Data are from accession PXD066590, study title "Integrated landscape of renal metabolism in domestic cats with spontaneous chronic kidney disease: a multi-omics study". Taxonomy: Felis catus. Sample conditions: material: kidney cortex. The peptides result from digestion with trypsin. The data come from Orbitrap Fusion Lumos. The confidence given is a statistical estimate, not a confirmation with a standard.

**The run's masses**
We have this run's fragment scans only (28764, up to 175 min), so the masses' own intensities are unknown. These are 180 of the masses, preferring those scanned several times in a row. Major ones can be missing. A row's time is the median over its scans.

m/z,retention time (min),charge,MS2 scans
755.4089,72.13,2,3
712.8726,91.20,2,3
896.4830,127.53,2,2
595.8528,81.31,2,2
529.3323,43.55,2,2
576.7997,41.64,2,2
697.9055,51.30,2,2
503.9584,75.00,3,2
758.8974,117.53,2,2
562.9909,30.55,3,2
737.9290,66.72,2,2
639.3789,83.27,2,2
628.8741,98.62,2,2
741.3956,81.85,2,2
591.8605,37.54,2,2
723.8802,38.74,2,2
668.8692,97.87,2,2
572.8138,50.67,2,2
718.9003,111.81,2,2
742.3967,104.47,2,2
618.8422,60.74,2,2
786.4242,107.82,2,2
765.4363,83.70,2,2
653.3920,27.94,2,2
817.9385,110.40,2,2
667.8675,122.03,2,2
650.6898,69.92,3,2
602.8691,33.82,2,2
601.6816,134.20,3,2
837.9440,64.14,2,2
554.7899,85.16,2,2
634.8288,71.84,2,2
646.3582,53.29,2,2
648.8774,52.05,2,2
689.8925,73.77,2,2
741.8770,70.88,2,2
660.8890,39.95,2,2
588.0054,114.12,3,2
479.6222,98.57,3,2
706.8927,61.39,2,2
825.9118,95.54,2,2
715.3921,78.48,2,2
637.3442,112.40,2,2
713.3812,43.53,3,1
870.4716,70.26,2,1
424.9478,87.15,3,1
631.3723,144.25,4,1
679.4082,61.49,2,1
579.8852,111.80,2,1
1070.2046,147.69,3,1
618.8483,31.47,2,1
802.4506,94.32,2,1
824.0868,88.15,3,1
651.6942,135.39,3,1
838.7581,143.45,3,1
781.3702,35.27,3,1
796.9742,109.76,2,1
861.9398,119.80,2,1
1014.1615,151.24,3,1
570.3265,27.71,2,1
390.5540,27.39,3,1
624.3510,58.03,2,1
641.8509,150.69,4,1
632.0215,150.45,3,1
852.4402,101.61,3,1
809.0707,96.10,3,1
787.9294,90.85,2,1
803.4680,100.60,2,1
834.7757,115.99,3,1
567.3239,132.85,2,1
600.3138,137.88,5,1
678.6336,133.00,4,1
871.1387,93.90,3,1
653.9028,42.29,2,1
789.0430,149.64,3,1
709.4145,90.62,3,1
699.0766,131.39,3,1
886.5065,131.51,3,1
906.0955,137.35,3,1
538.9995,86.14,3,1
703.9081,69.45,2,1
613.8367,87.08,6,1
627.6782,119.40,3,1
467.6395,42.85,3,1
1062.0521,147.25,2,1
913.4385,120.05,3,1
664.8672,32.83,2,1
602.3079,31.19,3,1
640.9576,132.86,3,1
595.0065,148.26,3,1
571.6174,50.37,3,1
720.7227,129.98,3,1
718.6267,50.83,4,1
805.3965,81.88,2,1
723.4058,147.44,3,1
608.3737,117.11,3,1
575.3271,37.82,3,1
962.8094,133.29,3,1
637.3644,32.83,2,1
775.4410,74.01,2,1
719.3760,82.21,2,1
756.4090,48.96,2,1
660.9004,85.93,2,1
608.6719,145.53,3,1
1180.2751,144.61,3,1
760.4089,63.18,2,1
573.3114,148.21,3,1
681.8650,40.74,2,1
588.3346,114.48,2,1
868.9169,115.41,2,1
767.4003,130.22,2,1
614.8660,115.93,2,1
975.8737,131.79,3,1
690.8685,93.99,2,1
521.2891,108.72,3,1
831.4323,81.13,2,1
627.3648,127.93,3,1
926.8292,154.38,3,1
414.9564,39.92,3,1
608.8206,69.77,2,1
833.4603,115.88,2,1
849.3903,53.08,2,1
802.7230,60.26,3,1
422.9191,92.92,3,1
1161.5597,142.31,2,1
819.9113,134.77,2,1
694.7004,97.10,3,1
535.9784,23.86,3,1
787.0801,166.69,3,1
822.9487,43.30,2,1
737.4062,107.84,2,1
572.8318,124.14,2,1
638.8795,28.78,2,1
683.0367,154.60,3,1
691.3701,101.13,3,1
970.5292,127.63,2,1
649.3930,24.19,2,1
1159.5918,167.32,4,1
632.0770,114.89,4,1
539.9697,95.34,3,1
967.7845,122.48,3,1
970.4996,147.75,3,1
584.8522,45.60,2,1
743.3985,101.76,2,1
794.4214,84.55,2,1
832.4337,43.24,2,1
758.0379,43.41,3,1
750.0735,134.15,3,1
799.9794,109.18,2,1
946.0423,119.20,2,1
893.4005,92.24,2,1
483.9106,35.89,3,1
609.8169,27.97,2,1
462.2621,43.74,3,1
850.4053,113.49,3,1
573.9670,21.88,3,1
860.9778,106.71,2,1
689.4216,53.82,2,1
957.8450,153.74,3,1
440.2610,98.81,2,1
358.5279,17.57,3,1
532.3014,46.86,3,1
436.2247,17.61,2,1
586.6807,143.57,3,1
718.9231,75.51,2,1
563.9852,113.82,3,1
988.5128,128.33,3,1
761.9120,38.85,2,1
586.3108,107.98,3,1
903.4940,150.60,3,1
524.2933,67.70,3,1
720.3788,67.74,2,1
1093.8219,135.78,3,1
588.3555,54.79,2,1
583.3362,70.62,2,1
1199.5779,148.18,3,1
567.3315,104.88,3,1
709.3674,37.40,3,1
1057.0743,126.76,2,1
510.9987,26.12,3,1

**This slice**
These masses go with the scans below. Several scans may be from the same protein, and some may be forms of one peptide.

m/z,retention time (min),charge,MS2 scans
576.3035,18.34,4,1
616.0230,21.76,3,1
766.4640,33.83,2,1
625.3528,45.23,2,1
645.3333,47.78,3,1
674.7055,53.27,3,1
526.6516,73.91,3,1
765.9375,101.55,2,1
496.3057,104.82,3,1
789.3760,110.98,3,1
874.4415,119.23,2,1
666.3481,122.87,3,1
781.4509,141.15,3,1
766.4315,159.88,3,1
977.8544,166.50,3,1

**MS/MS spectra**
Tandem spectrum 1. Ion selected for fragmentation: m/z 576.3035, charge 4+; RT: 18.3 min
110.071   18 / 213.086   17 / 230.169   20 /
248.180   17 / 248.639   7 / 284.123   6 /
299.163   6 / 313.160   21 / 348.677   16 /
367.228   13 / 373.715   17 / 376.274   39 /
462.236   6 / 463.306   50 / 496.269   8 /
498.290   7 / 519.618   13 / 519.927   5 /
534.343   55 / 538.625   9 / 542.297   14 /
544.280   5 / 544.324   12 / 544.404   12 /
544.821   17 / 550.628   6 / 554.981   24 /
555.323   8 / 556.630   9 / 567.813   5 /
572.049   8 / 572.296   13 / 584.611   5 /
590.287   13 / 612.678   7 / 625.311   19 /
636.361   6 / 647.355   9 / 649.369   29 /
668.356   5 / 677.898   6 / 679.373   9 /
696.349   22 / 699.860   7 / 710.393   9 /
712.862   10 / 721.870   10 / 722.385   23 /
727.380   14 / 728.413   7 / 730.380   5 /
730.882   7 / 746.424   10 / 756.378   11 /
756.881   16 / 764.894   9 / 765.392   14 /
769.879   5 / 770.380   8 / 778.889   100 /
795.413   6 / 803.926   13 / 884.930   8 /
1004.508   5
Rank 1: [TMT6plex]-HEEAPGHRPTTNPN[Deamidated]ASK[TMT6plex] - secure, 99%
Source protein: Cysteine and glycine-rich protein 1 (CSRP1, A0ABI7W8H2)
Interpreted peaks:
376.274 y1
463.306 y2
534.343 y3
649.369 y4
746.424 y5
373.715 y5++
803.926 y13++
367.228 b1
496.269 b2
248.639 b2++
625.311 b3
313.160 b3++
696.349 b4
348.677 b4++
572.296 b8++
721.870 b11++
778.889 b12++
884.930 b14++
590.287 b14+++
728.413 y5-H2O
795.413 y13-NH3++
712.862 b11-H2O++
769.879 b12-H2O++
770.380 b12-NH3++
668.356 a4
572.049 precursor-NH3++++
213.086 internal-PN[Deamidated]
284.123 internal-PN[Deamidated]A
110.071 imm(H)
230.169 cleaved tag

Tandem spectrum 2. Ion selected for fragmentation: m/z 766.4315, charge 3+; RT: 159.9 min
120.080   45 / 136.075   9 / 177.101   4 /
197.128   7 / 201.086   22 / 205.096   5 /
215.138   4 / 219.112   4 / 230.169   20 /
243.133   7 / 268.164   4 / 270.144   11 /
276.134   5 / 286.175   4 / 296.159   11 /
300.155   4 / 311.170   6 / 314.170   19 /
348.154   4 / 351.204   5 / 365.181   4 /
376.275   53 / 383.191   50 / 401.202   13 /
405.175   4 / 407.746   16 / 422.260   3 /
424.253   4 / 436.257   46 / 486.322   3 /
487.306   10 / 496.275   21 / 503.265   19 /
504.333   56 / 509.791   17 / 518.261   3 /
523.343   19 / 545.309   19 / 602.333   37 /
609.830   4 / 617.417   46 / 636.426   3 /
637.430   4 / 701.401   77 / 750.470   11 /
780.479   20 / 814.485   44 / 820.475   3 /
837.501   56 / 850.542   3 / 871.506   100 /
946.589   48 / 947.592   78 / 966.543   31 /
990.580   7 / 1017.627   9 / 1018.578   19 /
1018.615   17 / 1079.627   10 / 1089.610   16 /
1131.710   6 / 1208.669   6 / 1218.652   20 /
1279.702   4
Rank 1: [TMT6plex]-ASDVVLGFAELEGYLQK[TMT6plex] - secure, 99%
Source protein: Aldose 1-epimerase (GALM, A0ABI7YSR3)
Interpreted peaks:
376.275 y1
504.333 y2
617.417 y3
780.479 y4
837.501 y5
966.543 y6
1079.627 y7
1208.669 y8
1279.702 y9
503.265 b3
602.333 b4
701.401 b5
814.485 b6
871.506 b7
1018.578 b8
1089.610 b9
1218.652 b10
486.322 y2-H2O
487.306 y2-NH3
820.475 y5-NH3
990.580 a8
177.101 internal-GF-CO
201.086 internal-AE
205.096 internal-GF
215.138 internal-EL-CO
219.112 internal-FA
243.133 internal-EL
276.134 internal-GFA
300.155 internal-LEG
314.170 internal-DVV
348.154 internal-FAE
401.202 internal-SDVV
405.175 internal-GFAE
120.080 imm(F)
136.075 imm(Y)
230.169 cleaved tag

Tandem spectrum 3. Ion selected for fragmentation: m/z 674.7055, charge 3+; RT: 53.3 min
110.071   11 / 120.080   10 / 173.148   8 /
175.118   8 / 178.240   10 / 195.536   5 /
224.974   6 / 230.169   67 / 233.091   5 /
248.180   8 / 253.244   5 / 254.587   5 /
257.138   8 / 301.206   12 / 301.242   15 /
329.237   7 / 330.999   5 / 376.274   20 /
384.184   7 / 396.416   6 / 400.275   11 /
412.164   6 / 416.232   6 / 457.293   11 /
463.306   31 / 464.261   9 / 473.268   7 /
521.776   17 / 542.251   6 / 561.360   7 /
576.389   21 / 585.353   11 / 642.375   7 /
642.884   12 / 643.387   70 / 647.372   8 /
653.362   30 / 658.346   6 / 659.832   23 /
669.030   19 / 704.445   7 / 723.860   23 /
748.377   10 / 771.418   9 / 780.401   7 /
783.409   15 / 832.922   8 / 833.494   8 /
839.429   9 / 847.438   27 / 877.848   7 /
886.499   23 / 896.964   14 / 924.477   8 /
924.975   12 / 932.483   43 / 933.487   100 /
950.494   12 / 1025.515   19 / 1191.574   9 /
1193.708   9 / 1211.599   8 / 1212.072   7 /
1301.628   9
Rank 1: [TMT6plex]-VQQGERDFEQISK[TMT6plex] - secure, 99%
Source protein: Sorting nexin-2 (SNX2, A0ABI7YB64)
Interpreted peaks:
376.274 y1
463.306 y2
576.389 y3
704.445 y4
833.494 y5
783.409 y11++
847.438 y12++
329.237 b1
457.293 b2
585.353 b3
642.375 b4
771.418 b5
464.261 b6++
521.776 b7++
659.832 b9++
723.860 b10++
780.401 b11++
1025.515 b7-NH3
1301.628 b9-NH3
301.242 a1
669.030 precursor-NH3+++
120.080 imm(F)
230.169 cleaved tag

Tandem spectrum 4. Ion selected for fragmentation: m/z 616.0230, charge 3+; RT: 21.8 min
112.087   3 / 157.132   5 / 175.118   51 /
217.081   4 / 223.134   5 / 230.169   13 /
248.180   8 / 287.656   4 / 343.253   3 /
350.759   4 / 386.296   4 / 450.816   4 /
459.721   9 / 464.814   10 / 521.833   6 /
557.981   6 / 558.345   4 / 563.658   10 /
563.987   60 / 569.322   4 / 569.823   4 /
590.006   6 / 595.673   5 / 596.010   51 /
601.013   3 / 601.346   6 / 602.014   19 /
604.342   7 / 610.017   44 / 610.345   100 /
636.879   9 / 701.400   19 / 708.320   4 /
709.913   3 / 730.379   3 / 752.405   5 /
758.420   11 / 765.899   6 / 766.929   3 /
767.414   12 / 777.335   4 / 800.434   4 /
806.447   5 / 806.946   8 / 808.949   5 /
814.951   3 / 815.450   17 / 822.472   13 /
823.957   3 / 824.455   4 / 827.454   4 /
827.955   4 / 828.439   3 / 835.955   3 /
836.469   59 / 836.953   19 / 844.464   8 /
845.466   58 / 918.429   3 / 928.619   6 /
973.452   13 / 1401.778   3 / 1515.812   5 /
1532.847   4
Rank 1: [TMT6plex]-IK[TMT6plex]VENTEENRR - secure, 99%
Source protein: Fructose-bisphosphate aldolase (ALDOB, A0ABI7WN22)
Interpreted peaks:
175.118 y1
223.134 y3++
287.656 y4++
918.429 y7
459.721 y7++
752.405 y10++
343.253 b1
350.759 b2++
928.619 b4
464.814 b4++
521.833 b5++
636.879 b7++
701.400 b8++
758.420 b9++
836.469 b10++
827.955 b10-NH3++
610.017 precursor-H2O+++
610.345 precursor-NH3+++
112.087 imm(R-NH3)
230.169 cleaved tag

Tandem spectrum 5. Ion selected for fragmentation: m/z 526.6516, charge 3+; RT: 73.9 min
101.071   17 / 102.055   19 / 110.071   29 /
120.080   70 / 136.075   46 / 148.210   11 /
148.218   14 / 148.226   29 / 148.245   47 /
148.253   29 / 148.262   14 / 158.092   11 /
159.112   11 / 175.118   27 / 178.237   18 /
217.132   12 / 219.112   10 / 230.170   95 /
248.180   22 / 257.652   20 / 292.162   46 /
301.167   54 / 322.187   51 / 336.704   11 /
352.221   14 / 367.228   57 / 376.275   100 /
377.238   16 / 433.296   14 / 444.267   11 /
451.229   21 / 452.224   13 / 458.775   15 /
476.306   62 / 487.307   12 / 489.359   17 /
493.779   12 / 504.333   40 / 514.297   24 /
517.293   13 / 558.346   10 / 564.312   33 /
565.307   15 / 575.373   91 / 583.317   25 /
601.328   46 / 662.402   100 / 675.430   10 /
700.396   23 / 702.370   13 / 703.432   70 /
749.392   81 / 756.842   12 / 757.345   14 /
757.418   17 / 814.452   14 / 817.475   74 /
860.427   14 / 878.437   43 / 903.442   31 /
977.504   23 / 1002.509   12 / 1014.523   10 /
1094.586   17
Rank 1: [TMT6plex]-FVVQNVSAQK[TMT6plex] - secure, 99%
Source protein: Heat shock protein 105 kDa (HSPA4L, A0ABI7YCK3)
Interpreted peaks:
376.275 y1
504.333 y2
662.402 y4
377.238 b1
476.306 b2
575.373 b3
703.432 b4
817.475 b5
487.307 y2-NH3
558.346 y3-NH3
493.779 y7-NH3++
101.071 imm(Q)
120.080 imm(F)
230.170 cleaved tag

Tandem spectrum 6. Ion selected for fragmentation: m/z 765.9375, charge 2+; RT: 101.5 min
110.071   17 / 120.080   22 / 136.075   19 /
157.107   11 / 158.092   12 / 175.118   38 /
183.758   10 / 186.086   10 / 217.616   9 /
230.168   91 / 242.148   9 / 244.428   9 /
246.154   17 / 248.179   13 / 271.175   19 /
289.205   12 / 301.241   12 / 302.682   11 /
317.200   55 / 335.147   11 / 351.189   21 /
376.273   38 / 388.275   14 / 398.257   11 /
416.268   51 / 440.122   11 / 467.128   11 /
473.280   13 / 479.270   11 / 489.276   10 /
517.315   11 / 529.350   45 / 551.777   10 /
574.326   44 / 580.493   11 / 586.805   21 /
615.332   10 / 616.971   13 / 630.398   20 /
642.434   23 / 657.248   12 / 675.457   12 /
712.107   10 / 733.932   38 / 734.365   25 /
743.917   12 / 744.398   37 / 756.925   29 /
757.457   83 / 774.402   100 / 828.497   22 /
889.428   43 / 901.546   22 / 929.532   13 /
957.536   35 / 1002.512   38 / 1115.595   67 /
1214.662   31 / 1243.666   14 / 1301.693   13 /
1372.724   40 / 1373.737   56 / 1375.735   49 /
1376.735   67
Rank 1: [TMT6plex]-SVLLDAETGQLR - secure, 99%
Source protein: Phospholipase B-like (PLBD2, A0ABI7XS14)
Interpreted peaks:
175.118 y1
473.280 y4
574.326 y5
774.402 y7
889.428 y8
1002.512 y9
1214.662 y11
317.200 b1
416.268 b2
529.350 b3
642.434 b4
757.457 b5
828.497 b6
957.536 b7
1115.595 b9
1243.666 b10
157.107 y1-H2O
158.092 y1-NH3
271.175 y2-NH3
398.257 b2-H2O
289.205 a1
388.275 a2
756.925 precursor-H2O++
186.086 internal-GQ
242.148 internal-QL
230.168 cleaved tag

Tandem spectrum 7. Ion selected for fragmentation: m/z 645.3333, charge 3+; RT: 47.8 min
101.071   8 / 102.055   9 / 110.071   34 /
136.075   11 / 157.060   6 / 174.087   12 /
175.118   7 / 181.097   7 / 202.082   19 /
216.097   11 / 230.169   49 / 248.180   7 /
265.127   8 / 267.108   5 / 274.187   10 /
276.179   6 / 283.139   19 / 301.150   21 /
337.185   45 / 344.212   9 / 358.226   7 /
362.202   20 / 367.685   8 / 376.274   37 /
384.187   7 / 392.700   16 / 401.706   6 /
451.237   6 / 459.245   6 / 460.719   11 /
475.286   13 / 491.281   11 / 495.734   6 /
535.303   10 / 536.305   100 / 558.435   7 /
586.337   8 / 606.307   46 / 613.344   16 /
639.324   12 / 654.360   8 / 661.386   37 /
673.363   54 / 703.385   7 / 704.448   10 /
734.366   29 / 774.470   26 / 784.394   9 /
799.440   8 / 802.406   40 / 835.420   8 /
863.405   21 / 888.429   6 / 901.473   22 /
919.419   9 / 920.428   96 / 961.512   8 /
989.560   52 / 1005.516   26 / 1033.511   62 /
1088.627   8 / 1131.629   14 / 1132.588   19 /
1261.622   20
Rank 1: [TMT6plex]-NFDQEGLVEHC[Carbamidomethyl]K[TMT6plex] - secure, 99%
Source protein: RING-type E3 ubiquitin transferase (RNF114, A0ABI7ZDF9)
Interpreted peaks:
376.274 y1
536.305 y2
673.363 y3
337.185 y3++
802.406 y4
401.706 y4++
901.473 y5
451.237 y5++
344.212 b1
491.281 b2
606.307 b3
734.366 b4
863.405 b5
920.428 b6
1033.511 b7
1132.588 b8
1261.622 b9
784.394 y4-H2O
392.700 y4-H2O++
1005.516 a7
639.324 precursor-H2O+++
267.108 internal-EH
101.071 imm(Q)
102.055 imm(E)
110.071 imm(H)
230.169 cleaved tag

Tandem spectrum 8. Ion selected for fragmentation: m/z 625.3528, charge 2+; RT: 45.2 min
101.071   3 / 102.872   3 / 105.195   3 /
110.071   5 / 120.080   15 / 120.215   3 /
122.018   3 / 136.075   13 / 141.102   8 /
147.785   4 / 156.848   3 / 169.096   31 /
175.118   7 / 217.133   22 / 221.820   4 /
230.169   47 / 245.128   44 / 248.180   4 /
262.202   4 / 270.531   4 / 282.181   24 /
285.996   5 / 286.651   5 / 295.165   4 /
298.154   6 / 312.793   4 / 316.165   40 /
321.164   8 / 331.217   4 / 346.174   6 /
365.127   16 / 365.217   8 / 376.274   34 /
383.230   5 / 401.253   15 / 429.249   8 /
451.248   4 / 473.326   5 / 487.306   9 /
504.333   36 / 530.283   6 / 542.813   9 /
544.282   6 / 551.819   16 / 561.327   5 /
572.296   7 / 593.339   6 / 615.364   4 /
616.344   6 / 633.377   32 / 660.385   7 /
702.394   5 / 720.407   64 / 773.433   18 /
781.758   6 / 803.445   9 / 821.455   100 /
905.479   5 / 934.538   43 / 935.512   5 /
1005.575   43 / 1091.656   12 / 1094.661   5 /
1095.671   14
Rank 1: FPALTSEQK[TMT6plex] - secure, 99%
Source protein: Fructose-bisphosphate aldolase (ALDOB, A0ABI7WN22)
Interpreted peaks:
376.274 y1
504.333 y2
633.377 y3
720.407 y4
821.455 y5
934.538 y6
1005.575 y7
551.819 y8++
245.128 b2
316.165 b3
429.249 b4
487.306 y2-NH3
615.364 y3-H2O
702.394 y4-H2O
803.445 y5-H2O
542.813 y8-H2O++
298.154 b3-H2O
217.133 a2
401.253 a4
616.344 precursor-H2O++
141.102 internal-PA-CO
169.096 internal-PA
282.181 internal-PAL
383.230 internal-PALT
101.071 imm(Q)
120.080 imm(F)
230.169 cleaved tag

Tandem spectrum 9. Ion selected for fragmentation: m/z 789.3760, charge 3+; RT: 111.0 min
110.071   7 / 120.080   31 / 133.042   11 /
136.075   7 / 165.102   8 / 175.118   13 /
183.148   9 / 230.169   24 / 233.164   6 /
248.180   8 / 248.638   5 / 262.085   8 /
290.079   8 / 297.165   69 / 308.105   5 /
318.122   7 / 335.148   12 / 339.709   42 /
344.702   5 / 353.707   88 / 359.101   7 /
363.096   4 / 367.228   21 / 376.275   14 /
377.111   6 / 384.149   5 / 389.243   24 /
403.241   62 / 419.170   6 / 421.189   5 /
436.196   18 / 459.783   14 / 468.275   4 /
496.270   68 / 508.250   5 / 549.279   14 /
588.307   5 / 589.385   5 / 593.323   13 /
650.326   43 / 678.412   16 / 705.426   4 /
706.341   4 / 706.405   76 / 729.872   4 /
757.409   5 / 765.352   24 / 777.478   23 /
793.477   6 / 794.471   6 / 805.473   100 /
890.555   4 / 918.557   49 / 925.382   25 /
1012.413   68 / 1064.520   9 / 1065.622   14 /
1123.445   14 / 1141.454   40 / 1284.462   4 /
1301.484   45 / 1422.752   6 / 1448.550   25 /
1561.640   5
Rank 1: [TMT6plex]-HEPLVLFC[Carbamidomethyl]ESC[Carbamidomethyl]DTLTC[Carbamidomethyl]R - secure, 99%
Source protein: Tripartite motif containing 28 (TRIM28, A0ABI8APN6)
Interpreted peaks:
175.118 y1
335.148 y2
436.196 y3
549.279 y4
650.326 y5
765.352 y6
925.382 y7
1012.413 y8
1141.454 y9
1301.484 y10
1448.550 y11
1561.640 y12
367.228 b1
496.270 b2
248.638 b2++
593.323 b3
297.165 b3++
706.405 b4
353.707 b4++
805.473 b5
403.241 b5++
918.557 b6
459.783 b6++
1065.622 b7
318.122 y2-NH3
419.170 y3-NH3
1123.445 y9-H2O
1284.462 y10-NH3
344.702 b4-H2O++
468.275 a2
678.412 a4
777.478 a5
262.085 internal-TC[Carbamidomethyl]
290.079 internal-C[Carbamidomethyl]E
308.105 internal-FC[Carbamidomethyl]
359.101 internal-C[Carbamidomethyl]ES-H2O
363.096 internal-SC[Carbamidomethyl]D
377.111 internal-C[Carbamidomethyl]ES
421.189 internal-LFC[Carbamidomethyl]
110.071 imm(H)
120.080 imm(F)
133.042 imm(C(cam))
230.169 cleaved tag

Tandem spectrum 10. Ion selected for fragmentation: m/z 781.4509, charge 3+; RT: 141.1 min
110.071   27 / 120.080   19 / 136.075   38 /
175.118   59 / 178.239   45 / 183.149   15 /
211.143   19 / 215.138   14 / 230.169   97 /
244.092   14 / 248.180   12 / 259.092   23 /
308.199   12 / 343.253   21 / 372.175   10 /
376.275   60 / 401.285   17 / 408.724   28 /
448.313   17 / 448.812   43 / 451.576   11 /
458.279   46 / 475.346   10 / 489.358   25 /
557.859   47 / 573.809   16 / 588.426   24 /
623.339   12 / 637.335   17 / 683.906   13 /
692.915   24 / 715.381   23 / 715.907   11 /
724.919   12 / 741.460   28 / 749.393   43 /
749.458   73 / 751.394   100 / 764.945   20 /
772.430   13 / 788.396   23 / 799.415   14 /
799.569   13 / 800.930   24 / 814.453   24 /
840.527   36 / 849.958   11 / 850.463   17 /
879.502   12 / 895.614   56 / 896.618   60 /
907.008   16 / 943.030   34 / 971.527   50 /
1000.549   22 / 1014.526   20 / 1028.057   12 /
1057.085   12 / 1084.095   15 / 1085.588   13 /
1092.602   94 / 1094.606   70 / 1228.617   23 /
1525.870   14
Rank 1: [TMT6plex]-LDQEVAEVDK[TMT6plex]NIELLR - secure, 99%
Source protein: UEV domain-containing protein (TSG101, A0ABI7YGP3)
Interpreted peaks:
175.118 y1
401.285 y3
557.859 y7++
764.945 y11++
943.030 y14++
1000.549 y15++
343.253 b1
458.279 b2
715.381 b4
814.453 b5
1014.526 b7
1228.617 b9
850.463 b11++
907.008 b12++
971.527 b13++
230.169 cleaved tag

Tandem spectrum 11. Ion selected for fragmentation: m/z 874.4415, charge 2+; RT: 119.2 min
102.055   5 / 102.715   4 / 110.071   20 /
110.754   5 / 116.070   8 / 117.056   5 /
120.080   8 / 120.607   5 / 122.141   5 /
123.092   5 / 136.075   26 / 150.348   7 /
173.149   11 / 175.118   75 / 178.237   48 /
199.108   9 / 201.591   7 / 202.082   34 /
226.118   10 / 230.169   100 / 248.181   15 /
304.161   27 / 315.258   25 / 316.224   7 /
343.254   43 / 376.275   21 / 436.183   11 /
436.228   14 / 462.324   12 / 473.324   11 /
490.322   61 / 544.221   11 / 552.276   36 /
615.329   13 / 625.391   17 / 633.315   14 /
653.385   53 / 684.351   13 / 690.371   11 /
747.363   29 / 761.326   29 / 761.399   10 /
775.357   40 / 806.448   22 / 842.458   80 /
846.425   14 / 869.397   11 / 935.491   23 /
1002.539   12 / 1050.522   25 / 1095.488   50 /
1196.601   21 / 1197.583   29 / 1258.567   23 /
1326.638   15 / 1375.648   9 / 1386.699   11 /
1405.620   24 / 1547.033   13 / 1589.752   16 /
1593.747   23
Rank 1: [TMT6plex]-IFYPETTDVYDR - secure, 99%
Source protein: IQ motif containing GTPase activating protein 2 (IQGAP2, A0ABI7Z515)
Interpreted peaks:
175.118 y1
552.276 y4
869.397 y7
1095.488 y9
1405.620 y11
343.254 b1
490.322 b2
653.385 b3
1196.601 b8
436.183 y3-NH3
315.258 a1
462.324 a2
625.391 a3
544.221 internal-PETTD
102.055 imm(E)
120.080 imm(F)
136.075 imm(Y)
230.169 cleaved tag

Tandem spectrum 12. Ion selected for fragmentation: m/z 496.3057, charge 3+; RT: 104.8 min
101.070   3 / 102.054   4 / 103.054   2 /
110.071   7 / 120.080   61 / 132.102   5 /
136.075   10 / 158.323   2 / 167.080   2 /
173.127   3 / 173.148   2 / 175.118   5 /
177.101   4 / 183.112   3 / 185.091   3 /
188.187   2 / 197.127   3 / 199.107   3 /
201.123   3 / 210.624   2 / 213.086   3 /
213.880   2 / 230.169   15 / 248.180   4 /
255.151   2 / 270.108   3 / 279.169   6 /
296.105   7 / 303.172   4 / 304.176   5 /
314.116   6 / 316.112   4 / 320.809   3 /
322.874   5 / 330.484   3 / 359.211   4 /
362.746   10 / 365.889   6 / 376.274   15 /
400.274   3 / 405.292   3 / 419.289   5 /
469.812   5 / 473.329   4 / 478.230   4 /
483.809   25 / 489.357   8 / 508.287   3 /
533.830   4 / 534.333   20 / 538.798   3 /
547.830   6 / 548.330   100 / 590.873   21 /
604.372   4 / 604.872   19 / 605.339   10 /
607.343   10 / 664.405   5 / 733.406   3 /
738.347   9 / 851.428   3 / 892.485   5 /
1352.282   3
Rank 1: [TMT6plex]-K[TMT6plex]HLEEIFL - secure, 99%
Source protein: Solute carrier family 7 member 13 (LOC101096635, A0ABI7XTZ2)
Interpreted peaks:
132.102 y1
279.169 y2
362.746 b2++
419.289 b3++
483.809 b4++
548.330 b5++
604.872 b6++
102.054 imm(E)
110.071 imm(H)
120.080 imm(F)
230.169 cleaved tag

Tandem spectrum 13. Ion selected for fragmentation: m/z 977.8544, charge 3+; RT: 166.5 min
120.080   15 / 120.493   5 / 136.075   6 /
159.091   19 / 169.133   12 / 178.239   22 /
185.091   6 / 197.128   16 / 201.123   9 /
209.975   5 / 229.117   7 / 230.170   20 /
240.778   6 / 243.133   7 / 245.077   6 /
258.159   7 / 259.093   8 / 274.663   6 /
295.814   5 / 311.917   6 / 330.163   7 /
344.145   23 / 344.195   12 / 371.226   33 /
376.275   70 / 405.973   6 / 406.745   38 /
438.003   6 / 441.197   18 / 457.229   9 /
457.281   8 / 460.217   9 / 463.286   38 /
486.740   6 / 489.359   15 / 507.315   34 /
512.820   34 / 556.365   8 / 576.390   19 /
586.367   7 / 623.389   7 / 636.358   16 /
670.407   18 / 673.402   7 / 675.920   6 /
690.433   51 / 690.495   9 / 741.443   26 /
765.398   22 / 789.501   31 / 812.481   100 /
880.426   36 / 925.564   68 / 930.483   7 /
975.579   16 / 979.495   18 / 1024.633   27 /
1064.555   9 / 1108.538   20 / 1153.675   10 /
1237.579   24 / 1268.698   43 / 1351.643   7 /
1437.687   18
Rank 1: [TMT6plex]-VNLNAALVEDIISLEEVDEEMK[TMT6plex] - probable, 90%
Source protein: Ribosome-recycling factor, mitochondrial (MRRF, A0ABI7X879)
Interpreted peaks:
376.275 y1
507.315 y2
636.358 y3
765.398 y4
880.426 y5
979.495 y6
1108.538 y7
1237.579 y8
1437.687 y10
556.365 b3
670.407 b4
741.443 b5
812.481 b6
925.564 b7
1024.633 b8
1153.675 b9
1268.698 b10
201.123 internal-IS
229.117 internal-VE
243.133 internal-LE
245.077 internal-ED
259.093 internal-EE
330.163 internal-SLE
344.145 internal-VED
457.229 internal-LVED
230.170 cleaved tag

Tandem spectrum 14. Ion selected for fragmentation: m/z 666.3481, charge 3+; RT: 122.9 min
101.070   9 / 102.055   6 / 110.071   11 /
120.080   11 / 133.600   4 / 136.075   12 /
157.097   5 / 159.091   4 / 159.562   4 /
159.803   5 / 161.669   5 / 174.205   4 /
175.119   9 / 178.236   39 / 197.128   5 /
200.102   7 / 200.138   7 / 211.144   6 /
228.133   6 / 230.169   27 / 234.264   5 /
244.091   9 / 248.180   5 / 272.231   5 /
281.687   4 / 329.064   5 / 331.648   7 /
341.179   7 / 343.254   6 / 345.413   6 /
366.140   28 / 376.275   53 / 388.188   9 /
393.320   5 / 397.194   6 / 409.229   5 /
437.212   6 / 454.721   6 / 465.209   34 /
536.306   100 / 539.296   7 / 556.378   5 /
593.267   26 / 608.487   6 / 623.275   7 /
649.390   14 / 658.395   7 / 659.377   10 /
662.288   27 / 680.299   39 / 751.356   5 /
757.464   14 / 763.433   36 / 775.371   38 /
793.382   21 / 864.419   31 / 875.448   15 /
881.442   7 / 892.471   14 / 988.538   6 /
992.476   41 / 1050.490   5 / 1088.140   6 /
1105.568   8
Rank 1: [Acetyl]-ADHVQSLAQLENLC[Carbamidomethyl]K[TMT6plex] - secure, 99%
Source protein: Importin N-terminal domain-containing protein (XPO7, A0ABI7ZA60)
Interpreted peaks:
376.275 y1
536.306 y2
649.390 y3
763.433 y4
892.471 y5
659.377 y9++
366.140 b3
465.209 b4
593.267 b5
680.299 b6
793.382 b7
397.194 b7++
864.419 b8
992.476 b9
1105.568 b10
875.448 y5-NH3
988.538 y6-NH3
662.288 b6-H2O
331.648 b6-H2O++
775.371 b7-H2O
388.188 b7-H2O++
437.212 a4
200.102 internal-AQ
200.138 internal-VQ-CO
228.133 internal-VQ
244.091 internal-EN
101.070 imm(Q)
102.055 imm(E)
110.071 imm(H)
230.169 cleaved tag

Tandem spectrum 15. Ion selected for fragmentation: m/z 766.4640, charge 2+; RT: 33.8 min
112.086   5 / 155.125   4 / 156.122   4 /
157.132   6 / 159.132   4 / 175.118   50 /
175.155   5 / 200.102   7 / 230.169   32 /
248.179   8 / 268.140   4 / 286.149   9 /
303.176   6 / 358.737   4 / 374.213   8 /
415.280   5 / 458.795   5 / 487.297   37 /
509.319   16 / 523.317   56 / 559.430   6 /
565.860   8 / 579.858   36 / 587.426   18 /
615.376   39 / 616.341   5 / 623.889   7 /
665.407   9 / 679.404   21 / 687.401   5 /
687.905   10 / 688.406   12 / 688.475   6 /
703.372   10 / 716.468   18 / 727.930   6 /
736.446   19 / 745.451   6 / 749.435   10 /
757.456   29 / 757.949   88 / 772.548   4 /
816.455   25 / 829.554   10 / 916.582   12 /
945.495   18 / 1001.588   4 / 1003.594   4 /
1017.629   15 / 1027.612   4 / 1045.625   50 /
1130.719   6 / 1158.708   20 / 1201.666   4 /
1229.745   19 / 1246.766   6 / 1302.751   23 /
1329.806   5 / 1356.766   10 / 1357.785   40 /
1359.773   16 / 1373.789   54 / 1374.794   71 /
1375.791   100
Rank 1: [TMT6plex]-K[TMT6plex]ELSEIAQR - secure, 99%
Source protein: Fructose-bisphosphate aldolase (ALDOB, A0ABI7WN22)
Interpreted peaks:
175.118 y1
303.176 y2
374.213 y3
487.297 y4
616.341 y5
703.372 y6
816.455 y7
945.495 y8
587.426 b1
716.468 b2
829.554 b3
916.582 b4
458.795 b4++
1045.625 b5
523.317 b5++
1158.708 b6
579.858 b6++
1229.745 b7
615.376 b7++
679.404 b8++
286.149 y2-NH3
1027.612 b5-H2O
559.430 a1
688.475 a2
1017.629 a5
1130.719 a6
757.456 precursor-H2O++
757.949 precursor-NH3++
200.102 internal-AQ
112.086 imm(R-NH3)
230.169 cleaved tag

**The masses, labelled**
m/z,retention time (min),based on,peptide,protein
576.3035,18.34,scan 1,[TMT6plex]-HEEAPGHRPTTNPN[Deamidated]ASK[TMT6plex],CSRP1
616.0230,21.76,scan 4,[TMT6plex]-IK[TMT6plex]VENTEENRR,ALDOB
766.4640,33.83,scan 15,[TMT6plex]-K[TMT6plex]ELSEIAQR,ALDOB
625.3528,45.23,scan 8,FPALTSEQK[TMT6plex],ALDOB
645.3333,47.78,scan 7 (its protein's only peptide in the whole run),[TMT6plex]-NFDQEGLVEHC[Carbamidomethyl]K[TMT6plex],RNF114 (rests on one peptide)
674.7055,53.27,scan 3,[TMT6plex]-VQQGERDFEQISK[TMT6plex],SNX2
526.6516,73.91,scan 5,[TMT6plex]-FVVQNVSAQK[TMT6plex],HSPA4L
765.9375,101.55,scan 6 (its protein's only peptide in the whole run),[TMT6plex]-SVLLDAETGQLR,PLBD2 (rests on one peptide)
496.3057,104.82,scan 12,[TMT6plex]-K[TMT6plex]HLEEIFL,Solute carrier family 7 member 13 (A0ABI7XTZ2)
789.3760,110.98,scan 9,[TMT6plex]-HEPLVLFC[Carbamidomethyl]ESC[Carbamidomethyl]DTLTC[Carbamidomethyl]R,TRIM28
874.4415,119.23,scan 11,[TMT6plex]-IFYPETTDVYDR,IQGAP2
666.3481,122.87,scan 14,[Acetyl]-ADHVQSLAQLENLC[Carbamidomethyl]K[TMT6plex],XPO7
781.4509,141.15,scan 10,[TMT6plex]-LDQEVAEVDK[TMT6plex]NIELLR,TSG101
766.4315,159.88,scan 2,[TMT6plex]-ASDVVLGFAELEGYLQK[TMT6plex],GALM
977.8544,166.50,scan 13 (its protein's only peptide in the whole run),[TMT6plex]-VNLNAALVEDIISLEEVDEEMK[TMT6plex],MRRF (rests on one peptide)

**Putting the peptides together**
- Scans 4, 8 and 15: 3 peptides of Fructose-bisphosphate aldolase (ALDOB, A0ABI7WN22). These scans cover residues 33-50 and 75-85 of its 392 residues.